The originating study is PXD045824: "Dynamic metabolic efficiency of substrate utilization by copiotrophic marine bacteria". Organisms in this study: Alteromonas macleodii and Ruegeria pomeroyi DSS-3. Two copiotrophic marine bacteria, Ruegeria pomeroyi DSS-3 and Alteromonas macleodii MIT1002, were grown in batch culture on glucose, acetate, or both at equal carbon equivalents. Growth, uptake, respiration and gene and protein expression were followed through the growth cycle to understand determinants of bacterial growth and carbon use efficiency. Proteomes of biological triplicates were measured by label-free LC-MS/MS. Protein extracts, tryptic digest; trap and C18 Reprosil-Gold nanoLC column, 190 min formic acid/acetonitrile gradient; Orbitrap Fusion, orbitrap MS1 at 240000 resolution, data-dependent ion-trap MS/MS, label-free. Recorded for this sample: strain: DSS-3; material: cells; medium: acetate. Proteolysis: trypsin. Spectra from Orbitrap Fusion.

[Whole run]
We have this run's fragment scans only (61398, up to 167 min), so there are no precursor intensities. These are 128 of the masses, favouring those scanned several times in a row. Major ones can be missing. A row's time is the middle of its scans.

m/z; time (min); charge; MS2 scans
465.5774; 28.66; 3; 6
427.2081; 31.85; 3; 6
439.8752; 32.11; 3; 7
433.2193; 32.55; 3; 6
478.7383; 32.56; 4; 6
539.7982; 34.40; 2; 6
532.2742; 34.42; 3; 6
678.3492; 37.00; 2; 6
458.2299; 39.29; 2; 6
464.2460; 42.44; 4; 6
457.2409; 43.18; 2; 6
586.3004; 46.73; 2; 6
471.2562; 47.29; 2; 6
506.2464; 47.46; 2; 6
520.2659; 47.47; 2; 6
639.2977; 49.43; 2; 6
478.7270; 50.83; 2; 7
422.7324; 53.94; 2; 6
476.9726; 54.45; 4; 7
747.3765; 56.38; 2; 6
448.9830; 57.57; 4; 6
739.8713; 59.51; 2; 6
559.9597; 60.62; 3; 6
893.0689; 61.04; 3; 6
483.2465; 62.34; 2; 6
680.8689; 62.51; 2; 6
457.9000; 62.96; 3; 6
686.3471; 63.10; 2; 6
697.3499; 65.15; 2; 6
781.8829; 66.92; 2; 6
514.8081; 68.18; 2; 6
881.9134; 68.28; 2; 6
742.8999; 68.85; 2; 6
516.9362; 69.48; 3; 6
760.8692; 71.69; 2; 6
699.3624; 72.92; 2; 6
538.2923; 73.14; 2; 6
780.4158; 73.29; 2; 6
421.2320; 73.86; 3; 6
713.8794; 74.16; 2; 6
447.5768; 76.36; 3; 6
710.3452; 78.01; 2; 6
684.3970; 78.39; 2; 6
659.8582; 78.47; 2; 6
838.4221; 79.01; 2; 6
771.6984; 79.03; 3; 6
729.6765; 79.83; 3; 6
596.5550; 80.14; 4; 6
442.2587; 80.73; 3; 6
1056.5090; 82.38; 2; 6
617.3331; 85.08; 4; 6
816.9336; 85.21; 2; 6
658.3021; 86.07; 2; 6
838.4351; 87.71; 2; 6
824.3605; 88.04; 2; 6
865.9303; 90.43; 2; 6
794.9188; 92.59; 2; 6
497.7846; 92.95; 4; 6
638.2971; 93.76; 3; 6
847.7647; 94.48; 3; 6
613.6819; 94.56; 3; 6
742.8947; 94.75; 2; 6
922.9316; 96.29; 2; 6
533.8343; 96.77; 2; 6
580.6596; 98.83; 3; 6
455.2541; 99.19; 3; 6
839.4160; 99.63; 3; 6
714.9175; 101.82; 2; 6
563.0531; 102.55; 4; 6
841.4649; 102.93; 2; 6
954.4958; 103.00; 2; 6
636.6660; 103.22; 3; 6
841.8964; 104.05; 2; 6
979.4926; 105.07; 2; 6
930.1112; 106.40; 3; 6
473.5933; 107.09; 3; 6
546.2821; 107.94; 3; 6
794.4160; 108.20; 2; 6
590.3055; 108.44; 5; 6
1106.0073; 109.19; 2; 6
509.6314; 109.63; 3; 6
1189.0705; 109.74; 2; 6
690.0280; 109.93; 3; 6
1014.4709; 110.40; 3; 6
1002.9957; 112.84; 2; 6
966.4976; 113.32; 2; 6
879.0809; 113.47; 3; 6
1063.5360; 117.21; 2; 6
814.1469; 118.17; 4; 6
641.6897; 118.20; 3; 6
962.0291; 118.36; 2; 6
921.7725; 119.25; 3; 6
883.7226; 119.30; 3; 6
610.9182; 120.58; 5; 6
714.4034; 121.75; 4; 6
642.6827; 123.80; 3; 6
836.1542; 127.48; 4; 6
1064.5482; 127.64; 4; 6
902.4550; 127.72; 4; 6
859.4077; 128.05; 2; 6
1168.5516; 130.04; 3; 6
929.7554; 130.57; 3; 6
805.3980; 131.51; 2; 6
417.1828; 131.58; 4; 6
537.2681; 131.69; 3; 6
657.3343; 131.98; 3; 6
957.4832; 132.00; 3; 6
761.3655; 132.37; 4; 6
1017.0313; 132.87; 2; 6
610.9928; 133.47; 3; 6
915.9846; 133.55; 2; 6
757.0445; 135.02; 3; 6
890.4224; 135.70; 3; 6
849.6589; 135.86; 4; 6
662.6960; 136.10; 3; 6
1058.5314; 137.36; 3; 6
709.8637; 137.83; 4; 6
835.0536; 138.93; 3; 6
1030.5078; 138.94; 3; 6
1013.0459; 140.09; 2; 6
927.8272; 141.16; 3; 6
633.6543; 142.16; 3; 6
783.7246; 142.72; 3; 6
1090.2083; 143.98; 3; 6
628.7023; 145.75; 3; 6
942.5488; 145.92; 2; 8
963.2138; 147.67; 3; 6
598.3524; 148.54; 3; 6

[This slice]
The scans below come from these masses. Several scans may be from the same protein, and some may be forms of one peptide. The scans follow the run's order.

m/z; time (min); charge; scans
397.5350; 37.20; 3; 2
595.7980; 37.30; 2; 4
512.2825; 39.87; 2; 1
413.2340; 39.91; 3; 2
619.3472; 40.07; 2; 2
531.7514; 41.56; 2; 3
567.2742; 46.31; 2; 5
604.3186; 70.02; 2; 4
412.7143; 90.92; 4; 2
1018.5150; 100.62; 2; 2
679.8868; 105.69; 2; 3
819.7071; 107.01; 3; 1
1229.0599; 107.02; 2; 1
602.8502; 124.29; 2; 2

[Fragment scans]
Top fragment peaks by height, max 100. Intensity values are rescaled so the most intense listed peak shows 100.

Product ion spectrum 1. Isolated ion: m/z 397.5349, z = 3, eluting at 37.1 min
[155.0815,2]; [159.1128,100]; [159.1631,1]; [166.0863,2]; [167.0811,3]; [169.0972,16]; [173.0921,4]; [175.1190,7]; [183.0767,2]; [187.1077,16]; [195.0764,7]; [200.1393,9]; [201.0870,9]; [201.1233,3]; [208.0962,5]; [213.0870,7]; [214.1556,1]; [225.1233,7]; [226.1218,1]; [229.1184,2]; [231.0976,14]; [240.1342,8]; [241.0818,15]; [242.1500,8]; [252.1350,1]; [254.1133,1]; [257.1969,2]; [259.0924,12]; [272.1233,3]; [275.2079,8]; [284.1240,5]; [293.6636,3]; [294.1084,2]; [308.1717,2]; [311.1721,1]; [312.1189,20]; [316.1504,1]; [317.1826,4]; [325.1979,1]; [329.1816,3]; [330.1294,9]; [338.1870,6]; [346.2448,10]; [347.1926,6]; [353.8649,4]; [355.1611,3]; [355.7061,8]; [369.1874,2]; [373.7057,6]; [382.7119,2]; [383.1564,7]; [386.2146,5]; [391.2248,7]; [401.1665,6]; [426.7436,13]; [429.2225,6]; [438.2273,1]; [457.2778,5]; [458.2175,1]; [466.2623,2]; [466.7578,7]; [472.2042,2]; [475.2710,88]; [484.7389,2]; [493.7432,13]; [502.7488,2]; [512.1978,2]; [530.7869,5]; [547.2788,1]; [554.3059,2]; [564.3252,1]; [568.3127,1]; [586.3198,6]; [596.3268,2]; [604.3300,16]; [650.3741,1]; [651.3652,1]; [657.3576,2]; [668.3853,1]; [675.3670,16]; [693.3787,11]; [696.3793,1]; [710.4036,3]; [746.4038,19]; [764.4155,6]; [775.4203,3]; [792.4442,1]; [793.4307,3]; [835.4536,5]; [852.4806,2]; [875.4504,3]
Fragment matches:
ion	m/z
a2	159.1128
int EEA-H2O	312.1189
y7	746.4038
y6	675.3670
b2-H2O	169.0972
y5	604.3300
b2	187.1077
y9-H2O++	493.7432
y3	346.2448
int EEA	330.1294
y2	275.2079
y7++	373.7057
int EEAA	401.1665
y6++	338.1870
y5-H2O	586.3198
y8-H2O++	429.2225
y4-H2O	457.2778
int EAA	272.1233
y5-H2O++	293.6636
y8	875.4504
y6-H2O++	329.1816
y2-H2O	257.1969
y6-H2O	657.3576
y9++	502.7488
y8++	438.2273
b3	316.1504
int EAA-H2O	254.1133
Candidate sequences:
1. SVEEAAEEAKK	secure, 99%
From: Succinate--CoA ligase [ADP-forming] subunit beta (sucC, Q5LXC4)

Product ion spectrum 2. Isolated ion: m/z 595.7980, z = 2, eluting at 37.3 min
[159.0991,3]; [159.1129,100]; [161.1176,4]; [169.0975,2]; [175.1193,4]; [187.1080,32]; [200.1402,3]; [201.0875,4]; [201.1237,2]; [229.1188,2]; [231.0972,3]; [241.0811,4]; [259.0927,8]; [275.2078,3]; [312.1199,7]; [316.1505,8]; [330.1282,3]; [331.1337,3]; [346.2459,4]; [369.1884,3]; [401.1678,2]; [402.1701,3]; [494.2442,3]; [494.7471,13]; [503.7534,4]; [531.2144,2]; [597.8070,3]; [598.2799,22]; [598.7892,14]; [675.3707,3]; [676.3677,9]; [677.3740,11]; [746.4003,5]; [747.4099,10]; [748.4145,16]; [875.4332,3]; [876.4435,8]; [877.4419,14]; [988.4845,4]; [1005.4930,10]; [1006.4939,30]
The same neutral mass as scan 1, at another charge and at about the same time. Recurring here: scan 1's b2, b3, y2, y3, y6, y7 and y8.
Fragment matches:
ion	m/z
a2	159.1129
b2	187.1080
int EE	259.0927
b3	316.1505
int EEA-H2O	312.1199
y7	746.4003
int EE-H2O	241.0811
y3	346.2459
int EA	201.0875
y2	275.2078
int AK	200.1402
y6	675.3707
int EE-CO	231.0972
int EEA	330.1282
y8	875.4332
int EEAA	401.1678
int VE	229.1188
int VE-CO	201.1237
b2-H2O	169.0975
Candidate sequences:
1. SVEEAAEEAKK	secure, 99%
From: Succinate--CoA ligase [ADP-forming] subunit beta (sucC, Q5LXC4)

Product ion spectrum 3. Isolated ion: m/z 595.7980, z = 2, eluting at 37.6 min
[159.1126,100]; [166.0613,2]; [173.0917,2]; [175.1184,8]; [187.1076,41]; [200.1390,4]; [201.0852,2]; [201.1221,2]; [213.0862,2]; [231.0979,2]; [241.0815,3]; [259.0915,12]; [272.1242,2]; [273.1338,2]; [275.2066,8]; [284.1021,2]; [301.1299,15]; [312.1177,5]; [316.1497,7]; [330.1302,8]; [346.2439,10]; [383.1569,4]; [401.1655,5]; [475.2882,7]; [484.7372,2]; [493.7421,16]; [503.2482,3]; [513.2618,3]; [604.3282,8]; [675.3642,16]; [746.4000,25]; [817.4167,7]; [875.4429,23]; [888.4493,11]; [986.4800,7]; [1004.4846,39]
Same precursor as scan 2 and at about the same time. The peaks in common include that scan's b2, b3, y2, y3, y6, y7 and y8.
Fragment matches:
ion	m/z
a2	159.1126
b2	187.1076
y9	1004.4846
y7	746.4000
y8	875.4429
y6	675.3642
y9-H2O++	493.7421
int EE	259.0915
y3	346.2439
y5	604.3282
int EEA	330.1302
y2	275.2066
y4	475.2882
y9-H2O	986.4800
b3	316.1497
int EEAA	401.1655
int EEA-H2O	312.1177
int AK	200.1390
int EE-H2O	241.0815
int EA	201.0852
int EE-CO	231.0979
int EAA	272.1242
int EA-CO	173.0917
Candidate sequences:
1. SVEEAAEEAKK	secure, 99%
From: Succinate--CoA ligase [ADP-forming] subunit beta (sucC, Q5LXC4)

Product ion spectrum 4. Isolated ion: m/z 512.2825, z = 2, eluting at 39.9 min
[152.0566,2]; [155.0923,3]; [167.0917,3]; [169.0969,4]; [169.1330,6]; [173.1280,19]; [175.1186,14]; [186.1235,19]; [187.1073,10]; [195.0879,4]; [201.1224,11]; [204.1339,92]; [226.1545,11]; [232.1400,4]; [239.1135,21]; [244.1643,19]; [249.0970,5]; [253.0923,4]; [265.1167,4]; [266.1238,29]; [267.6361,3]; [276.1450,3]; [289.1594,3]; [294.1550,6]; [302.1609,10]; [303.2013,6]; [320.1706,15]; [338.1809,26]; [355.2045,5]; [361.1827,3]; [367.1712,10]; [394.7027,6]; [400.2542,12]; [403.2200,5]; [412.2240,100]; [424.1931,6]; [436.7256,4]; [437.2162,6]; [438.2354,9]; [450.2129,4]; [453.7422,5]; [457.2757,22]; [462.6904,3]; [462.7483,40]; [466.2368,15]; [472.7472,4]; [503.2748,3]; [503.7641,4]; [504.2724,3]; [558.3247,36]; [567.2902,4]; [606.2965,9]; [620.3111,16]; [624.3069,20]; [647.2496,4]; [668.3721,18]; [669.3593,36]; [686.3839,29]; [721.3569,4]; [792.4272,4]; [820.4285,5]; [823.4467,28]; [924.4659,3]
Fragment matches:
ion	m/z
y8++	412.2240
y2	204.1339
y9++	462.7483
y6	558.3247
y7-NH3	669.3593
y7	686.3839
int HQ	266.1238
y8	823.4467
b3	338.1809
y5	457.2757
int TH	239.1135
b6	624.3069
y2-H2O	186.1235
a2	173.1280
y7-H2O	668.3721
b4	466.2368
b3-H2O	320.1706
y4	400.2542
b2	201.1224
int THQ	367.1712
y2-NH3	187.1073
b6-H2O	606.2965
y3	303.2013
int HQTG	424.1931
b8	820.4285
y8-H2O++	403.2200
y9-H2O++	453.7422
b5	567.2902
prec-NH3++	503.7641
b7	721.3569
prec-H2O++	503.2748
b7++	361.1827
Candidate sequences:
1. VTHQTGPVGK	secure, 99%
From: Succinate--CoA ligase [ADP-forming] subunit beta (sucC, Q5LXC4)

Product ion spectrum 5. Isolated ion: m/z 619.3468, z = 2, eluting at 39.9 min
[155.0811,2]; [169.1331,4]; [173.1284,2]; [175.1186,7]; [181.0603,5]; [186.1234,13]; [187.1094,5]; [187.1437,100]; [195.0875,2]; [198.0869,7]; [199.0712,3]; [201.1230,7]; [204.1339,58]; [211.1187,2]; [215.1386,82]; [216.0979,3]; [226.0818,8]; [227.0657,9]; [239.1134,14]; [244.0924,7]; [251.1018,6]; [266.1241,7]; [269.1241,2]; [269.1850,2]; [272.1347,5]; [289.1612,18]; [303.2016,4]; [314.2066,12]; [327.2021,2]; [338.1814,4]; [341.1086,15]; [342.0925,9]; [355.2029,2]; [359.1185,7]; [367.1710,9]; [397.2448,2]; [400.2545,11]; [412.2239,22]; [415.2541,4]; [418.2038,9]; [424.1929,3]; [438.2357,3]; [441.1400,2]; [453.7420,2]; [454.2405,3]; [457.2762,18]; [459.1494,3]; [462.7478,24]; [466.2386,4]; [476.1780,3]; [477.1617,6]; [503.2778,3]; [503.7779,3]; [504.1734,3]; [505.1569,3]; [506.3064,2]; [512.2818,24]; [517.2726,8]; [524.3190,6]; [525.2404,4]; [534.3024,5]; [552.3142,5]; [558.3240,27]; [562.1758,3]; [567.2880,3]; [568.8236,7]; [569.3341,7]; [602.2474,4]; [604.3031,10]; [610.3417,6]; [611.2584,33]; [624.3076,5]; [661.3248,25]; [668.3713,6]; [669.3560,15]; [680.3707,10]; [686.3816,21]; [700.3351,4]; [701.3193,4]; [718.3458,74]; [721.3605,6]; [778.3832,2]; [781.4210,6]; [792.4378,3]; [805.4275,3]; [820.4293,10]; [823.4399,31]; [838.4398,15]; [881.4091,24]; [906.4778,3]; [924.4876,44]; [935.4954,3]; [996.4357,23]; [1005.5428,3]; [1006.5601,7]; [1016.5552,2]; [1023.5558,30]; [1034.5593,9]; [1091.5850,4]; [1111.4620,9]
Relative to scan 4, the neutral mass is about 214.13 Da heavier. Shared peaks include that scan's y3, y4, y5, y6, y7, y8, y8++ and y9++. Shifted by that mass: that scan's b2 to 415.2541 (b4 here), b3 to 552.3142 (b5 here), b4 to 680.3707 (b6 here), b5 to 781.4210 (b7 here), b6 to 838.4398 (b8 here).
Fragment matches:
ion	m/z
a2	187.1437
b2	215.1386
y2	204.1339
y9	924.4876
y8	823.4399
y10	1023.5558
y6	558.3240
y10++	512.2818
y9++	462.7478
y8++	412.2239
y7	686.3816
y5	457.2762
b8	838.4398
y7-NH3	669.3560
int TH	239.1134
y2-H2O	186.1234
b3	314.2066
y4	400.2545
b6	680.3707
b8-H2O	820.4293
b10	1034.5593
int THQ	367.1710
int VT	201.1230
int HQ	266.1241
a10	1006.5601
y11++	568.8236
y7-H2O	668.3713
b7	781.4210
prec-H2O++	610.3417
a5	524.3190
b5	552.3142
b5-H2O	534.3024
y2-NH3	187.1094
b4	415.2541
int VTHQ	466.2386
int VTH	338.1814
y3	303.2016
b11	1091.5850
y9-H2O	906.4778
y10-H2O++ iso1	503.7779
y8-H2O	805.4275
y10-H2O++	503.2778
y10-H2O	1005.5428
int HQTG	424.1929
b9	935.4954
int TH-CO	211.1187
int GP	155.0811
y9-H2O++	453.7420
b10-H2O	1016.5552
b4-H2O	397.2448
int VT-CO	173.1284
Candidate sequences:
1. TLVTHQTGPVGK	secure, 99%
From: Succinate--CoA ligase [ADP-forming] subunit beta (sucC, Q5LXC4)
Likely also present: QDDYGGSVENR/2 at m/z 620.26, with y1 175.1186, b2 244.0924, y2 289.1612, b3 359.1185, y3 418.2038, y4 517.2726, y5 604.3031, y6 661.3248, y7 718.3458, y8 881.4091, y9 996.4357, y10 1111.4620

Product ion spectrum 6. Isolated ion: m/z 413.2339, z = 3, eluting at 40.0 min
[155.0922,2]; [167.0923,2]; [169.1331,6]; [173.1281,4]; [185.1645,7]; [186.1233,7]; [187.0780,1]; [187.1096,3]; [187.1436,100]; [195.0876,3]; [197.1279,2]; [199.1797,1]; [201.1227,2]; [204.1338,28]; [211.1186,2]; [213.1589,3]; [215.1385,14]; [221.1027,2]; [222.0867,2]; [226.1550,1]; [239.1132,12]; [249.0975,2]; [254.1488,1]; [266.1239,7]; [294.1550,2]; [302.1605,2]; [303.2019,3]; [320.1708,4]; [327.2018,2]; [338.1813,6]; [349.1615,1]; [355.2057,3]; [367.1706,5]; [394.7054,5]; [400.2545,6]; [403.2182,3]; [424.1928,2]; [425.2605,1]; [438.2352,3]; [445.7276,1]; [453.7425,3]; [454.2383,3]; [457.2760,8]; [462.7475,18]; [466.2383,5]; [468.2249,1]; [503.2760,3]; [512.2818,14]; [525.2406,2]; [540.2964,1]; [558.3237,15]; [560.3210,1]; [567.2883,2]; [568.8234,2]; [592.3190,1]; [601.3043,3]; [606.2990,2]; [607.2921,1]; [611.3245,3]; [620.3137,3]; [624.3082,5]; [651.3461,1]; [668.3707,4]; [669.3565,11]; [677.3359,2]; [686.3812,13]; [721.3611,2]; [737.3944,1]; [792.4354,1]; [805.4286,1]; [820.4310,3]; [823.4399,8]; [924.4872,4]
The same neutral mass as scan 5, at another charge and at about the same time. Shared peaks include that scan's y5, y6, y7, y8, y9, y9++, y10++ and y11++.
Fragment matches:
ion	m/z
a2	187.1436
y2	204.1338
y9++	462.7475
y6	558.3237
b2	215.1385
y10++	512.2818
y7	686.3812
int TH	239.1132
y7-NH3	669.3565
y5	457.2760
y8	823.4399
int LV-CO	185.1645
y2-H2O	186.1233
int HQ	266.1239
int VTH	338.1813
y4	400.2545
int THQ	367.1706
int VTHQ	466.2383
int VT-CO	173.1281
int VTH-H2O	320.1708
y9	924.4872
y7-H2O	668.3707
y9-H2O++	453.7425
y8-H2O++	403.2182
y9-NH3++	454.2383
int LV	213.1589
y10-H2O++	503.2760
y2-NH3	187.1096
y3	303.2019
b8-H2O	820.4310
y11++	568.8234
int VT	201.1227
int TH-H2O	221.1027
int HQTG	424.1928
b2-H2O	197.1279
int TH-CO	211.1186
int THQ-H2O	349.1615
int GPV	254.1488
y8-H2O	805.4286
Candidate sequences:
1. TLVTHQTGPVGK	secure, 99%
From: Succinate--CoA ligase [ADP-forming] subunit beta (sucC, Q5LXC4)

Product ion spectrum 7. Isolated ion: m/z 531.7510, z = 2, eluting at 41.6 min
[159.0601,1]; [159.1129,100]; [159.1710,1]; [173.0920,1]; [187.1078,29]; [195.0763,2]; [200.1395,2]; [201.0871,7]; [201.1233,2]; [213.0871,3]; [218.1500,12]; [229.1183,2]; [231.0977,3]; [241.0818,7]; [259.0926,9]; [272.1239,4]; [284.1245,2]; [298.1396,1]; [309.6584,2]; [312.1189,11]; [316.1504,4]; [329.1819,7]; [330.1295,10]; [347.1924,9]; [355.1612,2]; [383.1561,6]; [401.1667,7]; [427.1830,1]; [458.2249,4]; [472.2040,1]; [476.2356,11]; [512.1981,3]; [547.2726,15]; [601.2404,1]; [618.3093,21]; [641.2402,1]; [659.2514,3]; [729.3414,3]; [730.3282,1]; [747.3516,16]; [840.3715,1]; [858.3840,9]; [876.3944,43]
Relative to scan 2, this peptide measures about 128.09 Da lighter. Shared peaks include scan 2's b2 and b3. Shifted by that mass: scan 2's y3 to 218.1500 (y2 here), y6 to 547.2726 (y5 here), y7 to 618.3093 (y6 here), y8 to 747.3516 (y7 here).
Fragment matches:
ion	m/z
a2	159.1129
y8	876.3944
b2	187.1078
y6	618.3093
y7	747.3516
y5	547.2726
y2	218.1500
int EEA-H2O	312.1189
y4	476.2356
int EEA	330.1295
int EE	259.0926
y3	347.1924
y8-H2O	858.3840
y3-H2O	329.1819
int EE-H2O	241.0818
int EEAA	401.1667
int EA	201.0871
b3	316.1504
y4-H2O	458.2249
int EAA	272.1239
y7-H2O	729.3414
int EE-CO	231.0977
int VE	229.1183
y2-NH3	201.1233
y2-H2O	200.1395
y6++	309.6584
b3-H2O	298.1396
b4-H2O	427.1830
y7-NH3	730.3282
int EA-CO	173.0920
Candidate sequences:
1. SVEEAAEEAK	secure, 99%
From: Succinate--CoA ligase [ADP-forming] subunit beta (sucC, Q5LXC4)

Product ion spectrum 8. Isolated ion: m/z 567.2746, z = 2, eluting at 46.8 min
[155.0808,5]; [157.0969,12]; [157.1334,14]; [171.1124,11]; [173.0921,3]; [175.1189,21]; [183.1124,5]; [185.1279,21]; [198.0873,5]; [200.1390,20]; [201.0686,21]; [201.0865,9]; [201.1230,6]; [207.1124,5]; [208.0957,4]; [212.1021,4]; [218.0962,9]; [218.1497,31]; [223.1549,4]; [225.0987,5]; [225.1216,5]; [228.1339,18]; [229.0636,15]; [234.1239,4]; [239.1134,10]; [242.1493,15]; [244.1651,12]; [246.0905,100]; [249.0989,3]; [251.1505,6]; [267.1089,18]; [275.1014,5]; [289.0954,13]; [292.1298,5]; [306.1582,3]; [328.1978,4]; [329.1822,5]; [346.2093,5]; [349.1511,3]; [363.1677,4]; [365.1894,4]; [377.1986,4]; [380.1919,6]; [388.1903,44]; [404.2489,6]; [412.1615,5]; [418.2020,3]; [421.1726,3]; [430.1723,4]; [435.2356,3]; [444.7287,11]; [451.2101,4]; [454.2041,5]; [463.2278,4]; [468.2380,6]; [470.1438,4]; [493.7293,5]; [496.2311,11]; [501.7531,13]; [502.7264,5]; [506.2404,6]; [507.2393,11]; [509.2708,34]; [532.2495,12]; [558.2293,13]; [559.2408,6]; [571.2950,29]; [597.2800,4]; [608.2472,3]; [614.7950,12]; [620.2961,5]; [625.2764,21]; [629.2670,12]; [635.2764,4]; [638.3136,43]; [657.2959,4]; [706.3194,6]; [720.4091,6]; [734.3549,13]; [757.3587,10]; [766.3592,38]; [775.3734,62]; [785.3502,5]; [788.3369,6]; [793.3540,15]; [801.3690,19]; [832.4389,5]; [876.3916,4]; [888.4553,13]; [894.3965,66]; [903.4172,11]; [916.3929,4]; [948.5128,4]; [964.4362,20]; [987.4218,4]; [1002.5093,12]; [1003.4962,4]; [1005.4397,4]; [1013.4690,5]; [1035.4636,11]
Fragment matches:
ion	m/z
b2	246.0905
y6	775.3734
y6++	388.1903
y5	638.3136
y4	509.2708
y2	218.1497
b5	625.2764
y2-H2O	200.1390
b2-NH3	229.0636
y8++	501.7531
y7	888.4553
int HEYQ	558.2293
y8	1002.5093
b4	496.2311
y7++	444.7287
y6-H2O	757.3587
a2	218.0962
int IHE	380.1919
y2-NH3	201.1230
a4	468.2380
b6	788.3369
y5-H2O	620.2961
y3	346.2093
y3-NH3	329.1822
int HEY-H2O	412.1615
b7	916.3929
y3-H2O	328.1978
a5	597.2800
int HEY	430.1723
int YQA	363.1677
b5-NH3	608.2472
int EYQ	421.1726
Candidate sequences:
1. MNIHEYQAK	secure, 99%
From: Succinate--CoA ligase [ADP-forming] subunit beta (sucC, Q5LXC4)
Likely also present: GVAMNPIDHPHGGGEGR/3 at m/z 567.60, with b2 157.0969, y1 175.1189, b3 228.1339, y4 418.2020, y6 532.2495, y8 766.3592, y9 903.4172

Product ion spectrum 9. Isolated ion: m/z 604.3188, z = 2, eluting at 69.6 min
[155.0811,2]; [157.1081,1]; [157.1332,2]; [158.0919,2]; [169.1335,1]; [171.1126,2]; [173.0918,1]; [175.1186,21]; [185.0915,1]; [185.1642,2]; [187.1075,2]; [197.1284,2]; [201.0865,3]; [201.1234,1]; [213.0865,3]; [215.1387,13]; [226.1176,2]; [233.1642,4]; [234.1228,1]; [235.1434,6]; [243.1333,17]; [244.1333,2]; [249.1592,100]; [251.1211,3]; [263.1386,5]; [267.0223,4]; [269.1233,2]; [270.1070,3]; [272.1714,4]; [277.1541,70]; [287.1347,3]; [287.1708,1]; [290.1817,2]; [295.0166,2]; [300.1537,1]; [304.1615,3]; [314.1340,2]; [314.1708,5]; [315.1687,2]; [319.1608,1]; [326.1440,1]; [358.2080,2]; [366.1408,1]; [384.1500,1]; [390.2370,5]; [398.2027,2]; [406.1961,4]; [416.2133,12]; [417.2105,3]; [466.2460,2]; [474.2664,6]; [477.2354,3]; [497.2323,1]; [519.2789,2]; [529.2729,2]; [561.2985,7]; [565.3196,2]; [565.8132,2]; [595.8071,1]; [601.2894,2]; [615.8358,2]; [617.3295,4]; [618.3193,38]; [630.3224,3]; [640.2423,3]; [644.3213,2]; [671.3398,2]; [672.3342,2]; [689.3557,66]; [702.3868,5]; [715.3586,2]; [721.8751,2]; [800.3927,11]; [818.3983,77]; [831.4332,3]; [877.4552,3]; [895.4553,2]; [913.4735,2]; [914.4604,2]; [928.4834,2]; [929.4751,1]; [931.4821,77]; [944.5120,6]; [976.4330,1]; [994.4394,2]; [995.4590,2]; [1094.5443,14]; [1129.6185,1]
Fragment matches:
ion	m/z
a2	249.1592
y8	818.3983
y9	931.4821
b2	277.1541
y7	689.3557
y6	618.3193
y1	175.1186
int IE	243.1333
y10	1094.5443
int IE-CO	215.1387
y8-H2O	800.3927
y5	561.2985
y4	474.2664
int IEA	314.1708
b3	390.2370
int YIE	406.1961
int YIEA	477.2354
int EA	201.0865
y2-NH3	287.1347
y2	304.1615
y6-NH3	601.2894
y1-NH3	158.0919
y7-NH3	672.3342
y9-NH3	914.4604
y9-H2O	913.4735
int GI	171.1126
b4	519.2789
y9++	466.2460
y7-H2O	671.3398
int EA-CO	173.0918
prec-NH3++	595.8071
int GIE	300.1537
y1-H2O	157.1081
Candidate sequences:
1. IYIEAGSGIER	secure, 99%
From: Succinate--CoA ligase [ADP-forming] subunit beta (sucC, Q5LXC4)

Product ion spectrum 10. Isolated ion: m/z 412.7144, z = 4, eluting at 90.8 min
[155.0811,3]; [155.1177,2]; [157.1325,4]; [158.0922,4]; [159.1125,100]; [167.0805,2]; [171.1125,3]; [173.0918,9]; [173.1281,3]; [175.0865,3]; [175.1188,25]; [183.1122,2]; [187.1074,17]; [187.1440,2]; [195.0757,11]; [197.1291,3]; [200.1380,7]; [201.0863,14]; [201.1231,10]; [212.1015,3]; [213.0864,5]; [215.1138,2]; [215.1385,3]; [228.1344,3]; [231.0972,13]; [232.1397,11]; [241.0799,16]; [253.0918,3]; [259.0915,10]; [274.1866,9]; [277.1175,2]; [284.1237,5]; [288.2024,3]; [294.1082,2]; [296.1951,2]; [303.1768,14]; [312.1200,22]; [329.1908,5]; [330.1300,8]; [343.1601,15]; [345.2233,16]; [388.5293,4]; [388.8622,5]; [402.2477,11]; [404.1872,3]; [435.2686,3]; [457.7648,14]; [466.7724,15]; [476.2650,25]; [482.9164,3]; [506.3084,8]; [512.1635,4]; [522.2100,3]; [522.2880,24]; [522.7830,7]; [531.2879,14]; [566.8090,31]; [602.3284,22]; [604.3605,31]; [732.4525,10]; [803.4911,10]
Against scan 1, the neutral mass is about 457.25 Da heavier. Recurring here: scan 1's b2. Shifted by that mass, divided by the ion's charge: that scan's y2 to 732.4525 (y6 here), y3 to 803.4911 (y7 here), y6++ to 566.8090 (y10++ here), y7++ to 602.3284 (y11++ here).
Fragment matches:
ion	m/z
a2	159.1125
y5	604.3605
y10++	566.8090
y4	476.2650
y1	175.1188
y9-H2O++	522.2880
y11++	602.3284
int EEA-H2O	312.1200
b2	187.1074
y3	345.2233
int EE-H2O	241.0799
y8++	466.7724
y9++	531.2879
int EA	201.0863
y8-H2O++	457.7648
int EE-CO	231.0972
y7++	402.2477
y2	232.1397
y6	732.4525
int EE	259.0915
y7	803.4911
int EA-CO	173.0918
int EEA	330.1300
int AK	200.1380
y9-NH3++	522.7830
y1-NH3	158.0922
int LG	171.1125
y2-NH3	215.1138
Candidate sequences:
1. SVEEAAEEAKKMLGR	secure, 99%
From: Succinate--CoA ligase [ADP-forming] subunit beta (sucC, Q5LXC4)

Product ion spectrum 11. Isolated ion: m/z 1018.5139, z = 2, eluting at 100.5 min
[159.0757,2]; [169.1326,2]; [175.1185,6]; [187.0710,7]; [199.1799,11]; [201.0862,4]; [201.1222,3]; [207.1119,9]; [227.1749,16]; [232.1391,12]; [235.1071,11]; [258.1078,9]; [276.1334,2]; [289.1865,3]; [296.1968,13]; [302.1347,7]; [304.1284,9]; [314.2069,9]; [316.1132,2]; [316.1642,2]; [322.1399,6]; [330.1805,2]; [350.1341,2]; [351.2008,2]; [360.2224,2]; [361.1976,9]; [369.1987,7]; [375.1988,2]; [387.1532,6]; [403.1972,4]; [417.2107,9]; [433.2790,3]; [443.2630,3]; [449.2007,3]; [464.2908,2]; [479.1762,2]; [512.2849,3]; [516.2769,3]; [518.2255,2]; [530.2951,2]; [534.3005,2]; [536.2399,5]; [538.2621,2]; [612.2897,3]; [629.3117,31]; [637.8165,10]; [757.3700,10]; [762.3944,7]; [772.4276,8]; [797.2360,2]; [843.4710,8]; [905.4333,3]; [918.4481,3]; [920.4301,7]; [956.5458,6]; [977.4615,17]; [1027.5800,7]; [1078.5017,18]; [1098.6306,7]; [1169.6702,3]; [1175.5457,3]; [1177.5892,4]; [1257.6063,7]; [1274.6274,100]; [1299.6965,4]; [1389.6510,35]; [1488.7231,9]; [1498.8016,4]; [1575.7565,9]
Fragment matches:
ion	m/z
y11	1274.6274
y12	1389.6510
y5	629.3117
y9	1078.5017
y8	977.4615
b2	227.1749
b3-H2O	296.1968
y2	232.1391
int SF	235.1071
a2	199.1799
y11++	637.8165
y6	757.3700
int SFS-H2O	304.1284
int SF-CO	207.1119
y14	1575.7565
b3	314.2069
y13	1488.7231
y7	920.4301
y3	369.1987
int SVD	302.1347
y11-NH3	1257.6063
b7	762.3944
y1	175.1185
int SFS	322.1399
y10	1177.5892
int LS	201.1222
int FSVD	449.2007
b4-H2O	443.2630
y5-NH3	612.2897
y16++	905.4333
b5-H2O	530.2951
int TG	159.0757
Candidate sequences:
1. ILSFSVDPVTGYQPYHGR	secure, 99%
From: Succinate--CoA ligase [ADP-forming] subunit beta (sucC, Q5LXC4)

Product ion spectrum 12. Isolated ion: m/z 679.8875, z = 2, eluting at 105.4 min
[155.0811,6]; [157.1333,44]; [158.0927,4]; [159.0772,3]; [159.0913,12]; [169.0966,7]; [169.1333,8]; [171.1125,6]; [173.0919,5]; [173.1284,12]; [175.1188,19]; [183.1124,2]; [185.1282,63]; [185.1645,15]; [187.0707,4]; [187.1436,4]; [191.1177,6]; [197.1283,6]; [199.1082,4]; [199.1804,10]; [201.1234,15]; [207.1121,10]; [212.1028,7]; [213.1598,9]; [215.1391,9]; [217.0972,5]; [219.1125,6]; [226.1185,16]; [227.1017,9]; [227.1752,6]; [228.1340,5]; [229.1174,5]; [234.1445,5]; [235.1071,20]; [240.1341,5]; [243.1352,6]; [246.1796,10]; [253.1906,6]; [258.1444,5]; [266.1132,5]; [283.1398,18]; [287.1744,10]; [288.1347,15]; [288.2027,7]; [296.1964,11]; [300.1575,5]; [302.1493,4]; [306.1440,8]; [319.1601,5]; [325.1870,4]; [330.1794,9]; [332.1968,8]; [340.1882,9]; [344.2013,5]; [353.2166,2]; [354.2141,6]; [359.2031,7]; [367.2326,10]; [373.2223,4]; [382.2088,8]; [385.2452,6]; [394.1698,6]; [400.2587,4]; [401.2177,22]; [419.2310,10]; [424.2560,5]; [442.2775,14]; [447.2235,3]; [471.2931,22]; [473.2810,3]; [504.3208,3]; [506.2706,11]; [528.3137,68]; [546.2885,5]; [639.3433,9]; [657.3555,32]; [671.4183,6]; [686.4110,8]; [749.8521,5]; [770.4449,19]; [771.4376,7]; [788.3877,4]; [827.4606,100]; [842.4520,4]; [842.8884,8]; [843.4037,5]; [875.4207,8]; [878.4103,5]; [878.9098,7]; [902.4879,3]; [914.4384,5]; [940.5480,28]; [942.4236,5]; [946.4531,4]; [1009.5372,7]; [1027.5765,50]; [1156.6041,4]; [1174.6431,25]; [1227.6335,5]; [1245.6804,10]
Fragment matches:
ion	m/z
y8	827.4606
y5	528.3137
b2	185.1282
y10	1027.5765
a2	157.1333
y6	657.3555
y9	940.5480
y11	1174.6431
b4-H2O	401.2177
y4	471.2931
int FS	235.1071
y7	770.4449
int GPQ	283.1398
int PQ	226.1185
int SL	201.1234
int AFS-H2O	288.1347
int SL-CO	173.1284
y12	1245.6804
b4	419.2310
int FS-CO	207.1121
y2	246.1796
int LE-CO	215.1391
y6-H2O	639.3433
b3	332.1968
int AFS	306.1440
int GPQV	382.2088
int AF-CO	191.1177
int AF	219.1125
int LE	243.1352
int GP	155.0811
int LG	171.1125
int FS-H2O	217.0972
int SLG	258.1444
int SLG-H2O	240.1341
int GLE	300.1575
int QV	228.1340
int PQV	325.1870
int EG	187.0707
int EG-CO	159.0772
int SL-H2O	183.1124
Candidate sequences:
1. IAFSLGLEGPQVK	secure, 99%
From: Succinate--CoA ligase [ADP-forming] subunit beta (sucC, Q5LXC4)

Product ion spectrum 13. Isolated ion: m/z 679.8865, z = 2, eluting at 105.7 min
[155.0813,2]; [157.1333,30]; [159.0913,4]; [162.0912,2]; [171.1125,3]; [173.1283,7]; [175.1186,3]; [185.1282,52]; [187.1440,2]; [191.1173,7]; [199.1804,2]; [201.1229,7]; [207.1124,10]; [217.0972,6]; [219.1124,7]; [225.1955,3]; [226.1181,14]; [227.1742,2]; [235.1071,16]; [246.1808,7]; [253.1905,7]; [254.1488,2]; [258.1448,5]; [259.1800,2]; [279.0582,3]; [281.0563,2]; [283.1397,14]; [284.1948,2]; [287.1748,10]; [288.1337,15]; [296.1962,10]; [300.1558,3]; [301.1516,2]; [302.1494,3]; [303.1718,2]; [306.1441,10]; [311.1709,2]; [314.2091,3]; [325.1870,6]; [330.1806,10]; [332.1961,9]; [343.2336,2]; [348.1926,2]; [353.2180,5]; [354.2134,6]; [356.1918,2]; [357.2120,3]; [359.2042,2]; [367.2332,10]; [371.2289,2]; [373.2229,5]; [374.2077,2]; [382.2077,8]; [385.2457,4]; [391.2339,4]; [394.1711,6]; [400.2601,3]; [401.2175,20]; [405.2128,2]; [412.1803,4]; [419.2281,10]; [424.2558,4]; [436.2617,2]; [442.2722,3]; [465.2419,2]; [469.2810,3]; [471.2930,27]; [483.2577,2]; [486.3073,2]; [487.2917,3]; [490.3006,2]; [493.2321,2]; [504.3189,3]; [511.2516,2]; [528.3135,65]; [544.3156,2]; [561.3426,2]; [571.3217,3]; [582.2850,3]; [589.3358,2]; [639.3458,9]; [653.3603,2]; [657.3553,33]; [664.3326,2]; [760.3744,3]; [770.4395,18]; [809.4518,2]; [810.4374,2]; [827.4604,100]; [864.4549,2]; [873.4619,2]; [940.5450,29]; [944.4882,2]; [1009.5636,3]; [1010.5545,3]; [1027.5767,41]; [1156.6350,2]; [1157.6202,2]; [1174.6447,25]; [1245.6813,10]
Same precursor as scan 12 and at about the same time. Shared peaks include scan 12's y5, y6, y7, y8, y9, y10, y11 and y12.
Fragment matches:
ion	m/z
y8	827.4604
y5	528.3135
b2	185.1282
y10	1027.5767
y6	657.3553
a2	157.1333
y9	940.5450
y4	471.2930
y11	1174.6447
b4-H2O	401.2175
y7	770.4395
int FS	235.1071
int AFS-H2O	288.1337
int PQ	226.1181
int GPQ	283.1397
y12	1245.6813
b4	419.2281
int FS-CO	207.1124
int AFS	306.1441
int FSL-H2O	330.1806
b3	332.1961
y6-H2O	639.3458
int GPQV	382.2077
int SL	201.1229
int SL-CO	173.1283
y2	246.1808
int AF-CO	191.1173
int AF	219.1124
int PQV	325.1870
int FS-H2O	217.0972
int SLG	258.1448
a4	391.2339
int EGPQ	412.1803
int LG	171.1125
b6-H2O	571.3217
y10-H2O	1009.5636
int GLE	300.1558
y3-NH3	357.2120
y10-NH3	1010.5545
y8-H2O	809.4518
y8-NH3	810.4374
int FSL	348.1926
b6	589.3358
int SLGL	371.2289
int FSLG	405.2128
y11-H2O	1156.6350
a6	561.3426
int GP	155.0813
int LGL	284.1948
y11-NH3	1157.6202
Candidate sequences:
1. IAFSLGLEGPQVK	secure, 99%
From: Succinate--CoA ligase [ADP-forming] subunit beta (sucC, Q5LXC4)

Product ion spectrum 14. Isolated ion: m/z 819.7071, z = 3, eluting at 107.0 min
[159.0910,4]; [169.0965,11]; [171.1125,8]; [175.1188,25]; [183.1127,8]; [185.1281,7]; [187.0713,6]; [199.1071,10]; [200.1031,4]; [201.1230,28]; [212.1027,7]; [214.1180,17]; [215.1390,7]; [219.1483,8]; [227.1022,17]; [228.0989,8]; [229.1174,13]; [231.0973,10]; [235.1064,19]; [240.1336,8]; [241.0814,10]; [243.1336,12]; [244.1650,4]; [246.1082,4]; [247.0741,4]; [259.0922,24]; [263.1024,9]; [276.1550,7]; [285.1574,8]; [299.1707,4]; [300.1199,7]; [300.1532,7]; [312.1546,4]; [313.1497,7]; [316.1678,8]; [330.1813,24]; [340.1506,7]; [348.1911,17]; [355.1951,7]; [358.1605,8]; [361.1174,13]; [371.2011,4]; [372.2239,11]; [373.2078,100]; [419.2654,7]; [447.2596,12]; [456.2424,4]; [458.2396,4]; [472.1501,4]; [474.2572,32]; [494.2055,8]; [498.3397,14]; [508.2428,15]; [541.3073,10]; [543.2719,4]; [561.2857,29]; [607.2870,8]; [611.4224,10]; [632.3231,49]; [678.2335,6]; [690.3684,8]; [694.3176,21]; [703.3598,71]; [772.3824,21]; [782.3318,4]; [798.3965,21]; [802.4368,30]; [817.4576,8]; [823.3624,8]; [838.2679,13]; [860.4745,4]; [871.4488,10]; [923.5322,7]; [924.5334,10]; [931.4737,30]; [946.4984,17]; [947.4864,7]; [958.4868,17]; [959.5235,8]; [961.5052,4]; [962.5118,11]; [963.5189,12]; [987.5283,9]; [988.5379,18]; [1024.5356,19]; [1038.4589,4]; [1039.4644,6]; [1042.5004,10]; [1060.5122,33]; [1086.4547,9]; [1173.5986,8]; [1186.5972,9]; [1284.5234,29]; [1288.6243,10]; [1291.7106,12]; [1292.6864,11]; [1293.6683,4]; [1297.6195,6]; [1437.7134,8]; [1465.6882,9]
Fragment matches:
ion	m/z
y3	373.2078
y7	703.3598
y6	632.3231
y10	1060.5122
y4	474.2572
y8	802.4368
y9	931.4737
b12	1284.5234
y5	561.2857
b2	201.1230
int EE	259.0922
b3-H2O	330.1813
b6	694.3176
int SF	235.1064
b3	348.1911
int PE	227.1022
y4-NH3++	229.1174
int GGMD	361.1174
b4	447.2596
int IE	243.1336
int TP	199.1071
y12	1288.6243
int TE	231.0973
y10-H2O	1042.5004
int EE-H2O	241.0814
b5	607.2870
int DIE	358.1605
int SFVC[Carbamidomethyl]	494.2055
int VA	171.1125
y16-NH3++	823.3624
y11	1173.5986
b2-H2O	183.1127
int IE-CO	215.1390
y3-H2O	355.1951
int DIE-H2O	340.1506
y2	276.1550
a4	419.2654
int EVA	300.1532
int EG	187.0713
b10	1038.4589
int MD	247.0741
y4-H2O	456.2424
y5-H2O	543.2719
Candidate sequences:
1. ISFVC[Carbamidomethyl]STEGGMDIEEVAASTPEK	secure, 99%
From: Succinate--CoA ligase [ADP-forming] subunit beta (sucC, Q5LXC4)

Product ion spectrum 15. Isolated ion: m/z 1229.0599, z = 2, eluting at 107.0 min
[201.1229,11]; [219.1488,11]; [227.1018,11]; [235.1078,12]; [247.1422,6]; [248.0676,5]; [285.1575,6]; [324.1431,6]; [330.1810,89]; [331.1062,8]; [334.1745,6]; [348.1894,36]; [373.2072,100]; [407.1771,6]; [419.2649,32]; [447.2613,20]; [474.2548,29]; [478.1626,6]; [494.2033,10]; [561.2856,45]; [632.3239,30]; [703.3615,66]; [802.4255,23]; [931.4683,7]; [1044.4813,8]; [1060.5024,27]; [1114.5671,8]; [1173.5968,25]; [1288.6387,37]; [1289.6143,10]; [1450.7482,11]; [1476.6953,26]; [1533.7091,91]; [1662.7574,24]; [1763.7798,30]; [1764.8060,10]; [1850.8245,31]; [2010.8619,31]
Same neutral mass as scan 14, in a different charge state and at about the same time. The peaks in common include that scan's y5, y6, y7, y8, y9, y10, y11 and y12.
Fragment matches:
ion	m/z
y3	373.2072
y15	1533.7091
b3-H2O	330.1810
y7	703.3615
y5	561.2856
y12	1288.6387
b3	348.1894
a4	419.2649
y19	2010.8619
y18	1850.8245
y6	632.3239
y17	1763.7798
y4	474.2548
y10	1060.5024
y14	1476.6953
y11	1173.5968
y16	1662.7574
y8	802.4255
b4	447.2613
int SF	235.1078
int PE	227.1018
b2	201.1229
int FV-CO	219.1488
int SFVC[Carbamidomethyl]	494.2033
y9	931.4683
int FVC[Carbamidomethyl]	407.1771
int FV	247.1422
int SFV	334.1745
int C[Carbamidomethyl]STE	478.1626
int C[Carbamidomethyl]S	248.0676
Candidate sequences:
1. ISFVC[Carbamidomethyl]STEGGMDIEEVAASTPEK	secure, 99%
From: Succinate--CoA ligase [ADP-forming] subunit beta (sucC, Q5LXC4)

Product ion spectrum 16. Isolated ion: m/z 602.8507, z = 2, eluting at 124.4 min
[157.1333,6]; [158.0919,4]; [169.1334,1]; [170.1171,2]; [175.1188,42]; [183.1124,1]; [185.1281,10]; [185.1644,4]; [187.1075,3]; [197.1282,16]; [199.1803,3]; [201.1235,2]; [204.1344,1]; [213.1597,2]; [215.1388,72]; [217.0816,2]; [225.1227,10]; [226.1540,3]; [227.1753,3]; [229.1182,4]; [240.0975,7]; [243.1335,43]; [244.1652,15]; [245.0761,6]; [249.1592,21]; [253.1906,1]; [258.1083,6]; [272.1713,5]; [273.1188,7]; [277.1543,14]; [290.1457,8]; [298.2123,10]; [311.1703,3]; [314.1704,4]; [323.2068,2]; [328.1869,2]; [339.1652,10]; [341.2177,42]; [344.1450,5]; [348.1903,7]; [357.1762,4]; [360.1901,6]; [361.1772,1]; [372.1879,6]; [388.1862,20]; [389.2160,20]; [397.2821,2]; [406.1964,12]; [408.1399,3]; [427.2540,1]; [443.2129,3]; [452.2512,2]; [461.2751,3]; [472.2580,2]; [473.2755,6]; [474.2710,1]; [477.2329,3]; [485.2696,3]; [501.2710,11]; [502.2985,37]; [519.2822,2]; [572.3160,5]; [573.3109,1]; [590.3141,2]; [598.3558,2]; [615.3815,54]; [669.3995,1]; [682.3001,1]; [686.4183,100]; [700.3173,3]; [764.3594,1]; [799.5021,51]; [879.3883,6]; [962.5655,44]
Fragment matches:
ion	m/z
y6	686.4183
a2	215.1388
y5	615.3815
y7	799.5021
y8	962.5655
b2	243.1335
y1	175.1188
y4	502.2985
int LY-CO	249.1592
b3-H2O	388.1862
y3	389.2160
int LY	277.1543
b3	406.1964
b4-H2O	501.2710
int LA	185.1281
int LAL	298.2123
b2-H2O	225.1227
y2	290.1457
y2-NH3	273.1188
int YLA	348.1903
int LA-CO	157.1333
y3-NH3	372.1879
y8-NH3++	473.2755
int LV-CO	185.1644
y1-NH3	158.0919
int LYLA	461.2751
int LL	227.1753
y4-NH3	485.2696
int LL-CO	199.1803
b5	590.3141
y5-NH3	598.3558
int LV	213.1597
b4	519.2822
int LVD	328.1869
int ALLV	397.2821
Candidate sequences:
1. ELYLALLVDR	secure, 99%
From: Succinate--CoA ligase [ADP-forming] subunit beta (sucC, Q5LXC4)
Likely also present: EQVIDDLIDEYMPPK/3 at m/z 602.29, with y2 244.1652, b2 258.1083, y3 341.2177, b3 357.1762, y4 472.2580, b6 700.3173, y6 764.3594, y7 879.3883

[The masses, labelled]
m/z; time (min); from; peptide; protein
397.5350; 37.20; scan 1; SVEEAAEEAKK; sucC
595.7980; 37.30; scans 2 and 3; SVEEAAEEAKK; sucC
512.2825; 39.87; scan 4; VTHQTGPVGK; sucC
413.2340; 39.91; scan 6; TLVTHQTGPVGK; sucC
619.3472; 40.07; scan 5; TLVTHQTGPVGK; sucC
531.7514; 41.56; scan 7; SVEEAAEEAK; sucC
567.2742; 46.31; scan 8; MNIHEYQAK; sucC
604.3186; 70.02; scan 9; IYIEAGSGIER; sucC
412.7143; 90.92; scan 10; SVEEAAEEAKKMLGR; sucC
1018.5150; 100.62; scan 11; ILSFSVDPVTGYQPYHGR; sucC
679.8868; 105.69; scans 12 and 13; IAFSLGLEGPQVK; sucC
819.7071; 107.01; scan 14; ISFVC[Carbamidomethyl]STEGGMDIEEVAASTPEK; sucC
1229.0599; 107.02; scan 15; ISFVC[Carbamidomethyl]STEGGMDIEEVAASTPEK; sucC
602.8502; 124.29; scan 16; ELYLALLVDR; sucC

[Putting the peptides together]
- Scans 1, 2, 3, 4, 5, 6, 7, 8, 9, 10, 11, 12, 13, 14, 15 and 16: 11 peptides of Succinate--CoA ligase [ADP-forming] subunit beta (sucC, Q5LXC4). These scans cover residues 1-9, 75-101, 106-126, 131-171 and 173-185 of its 397 residues.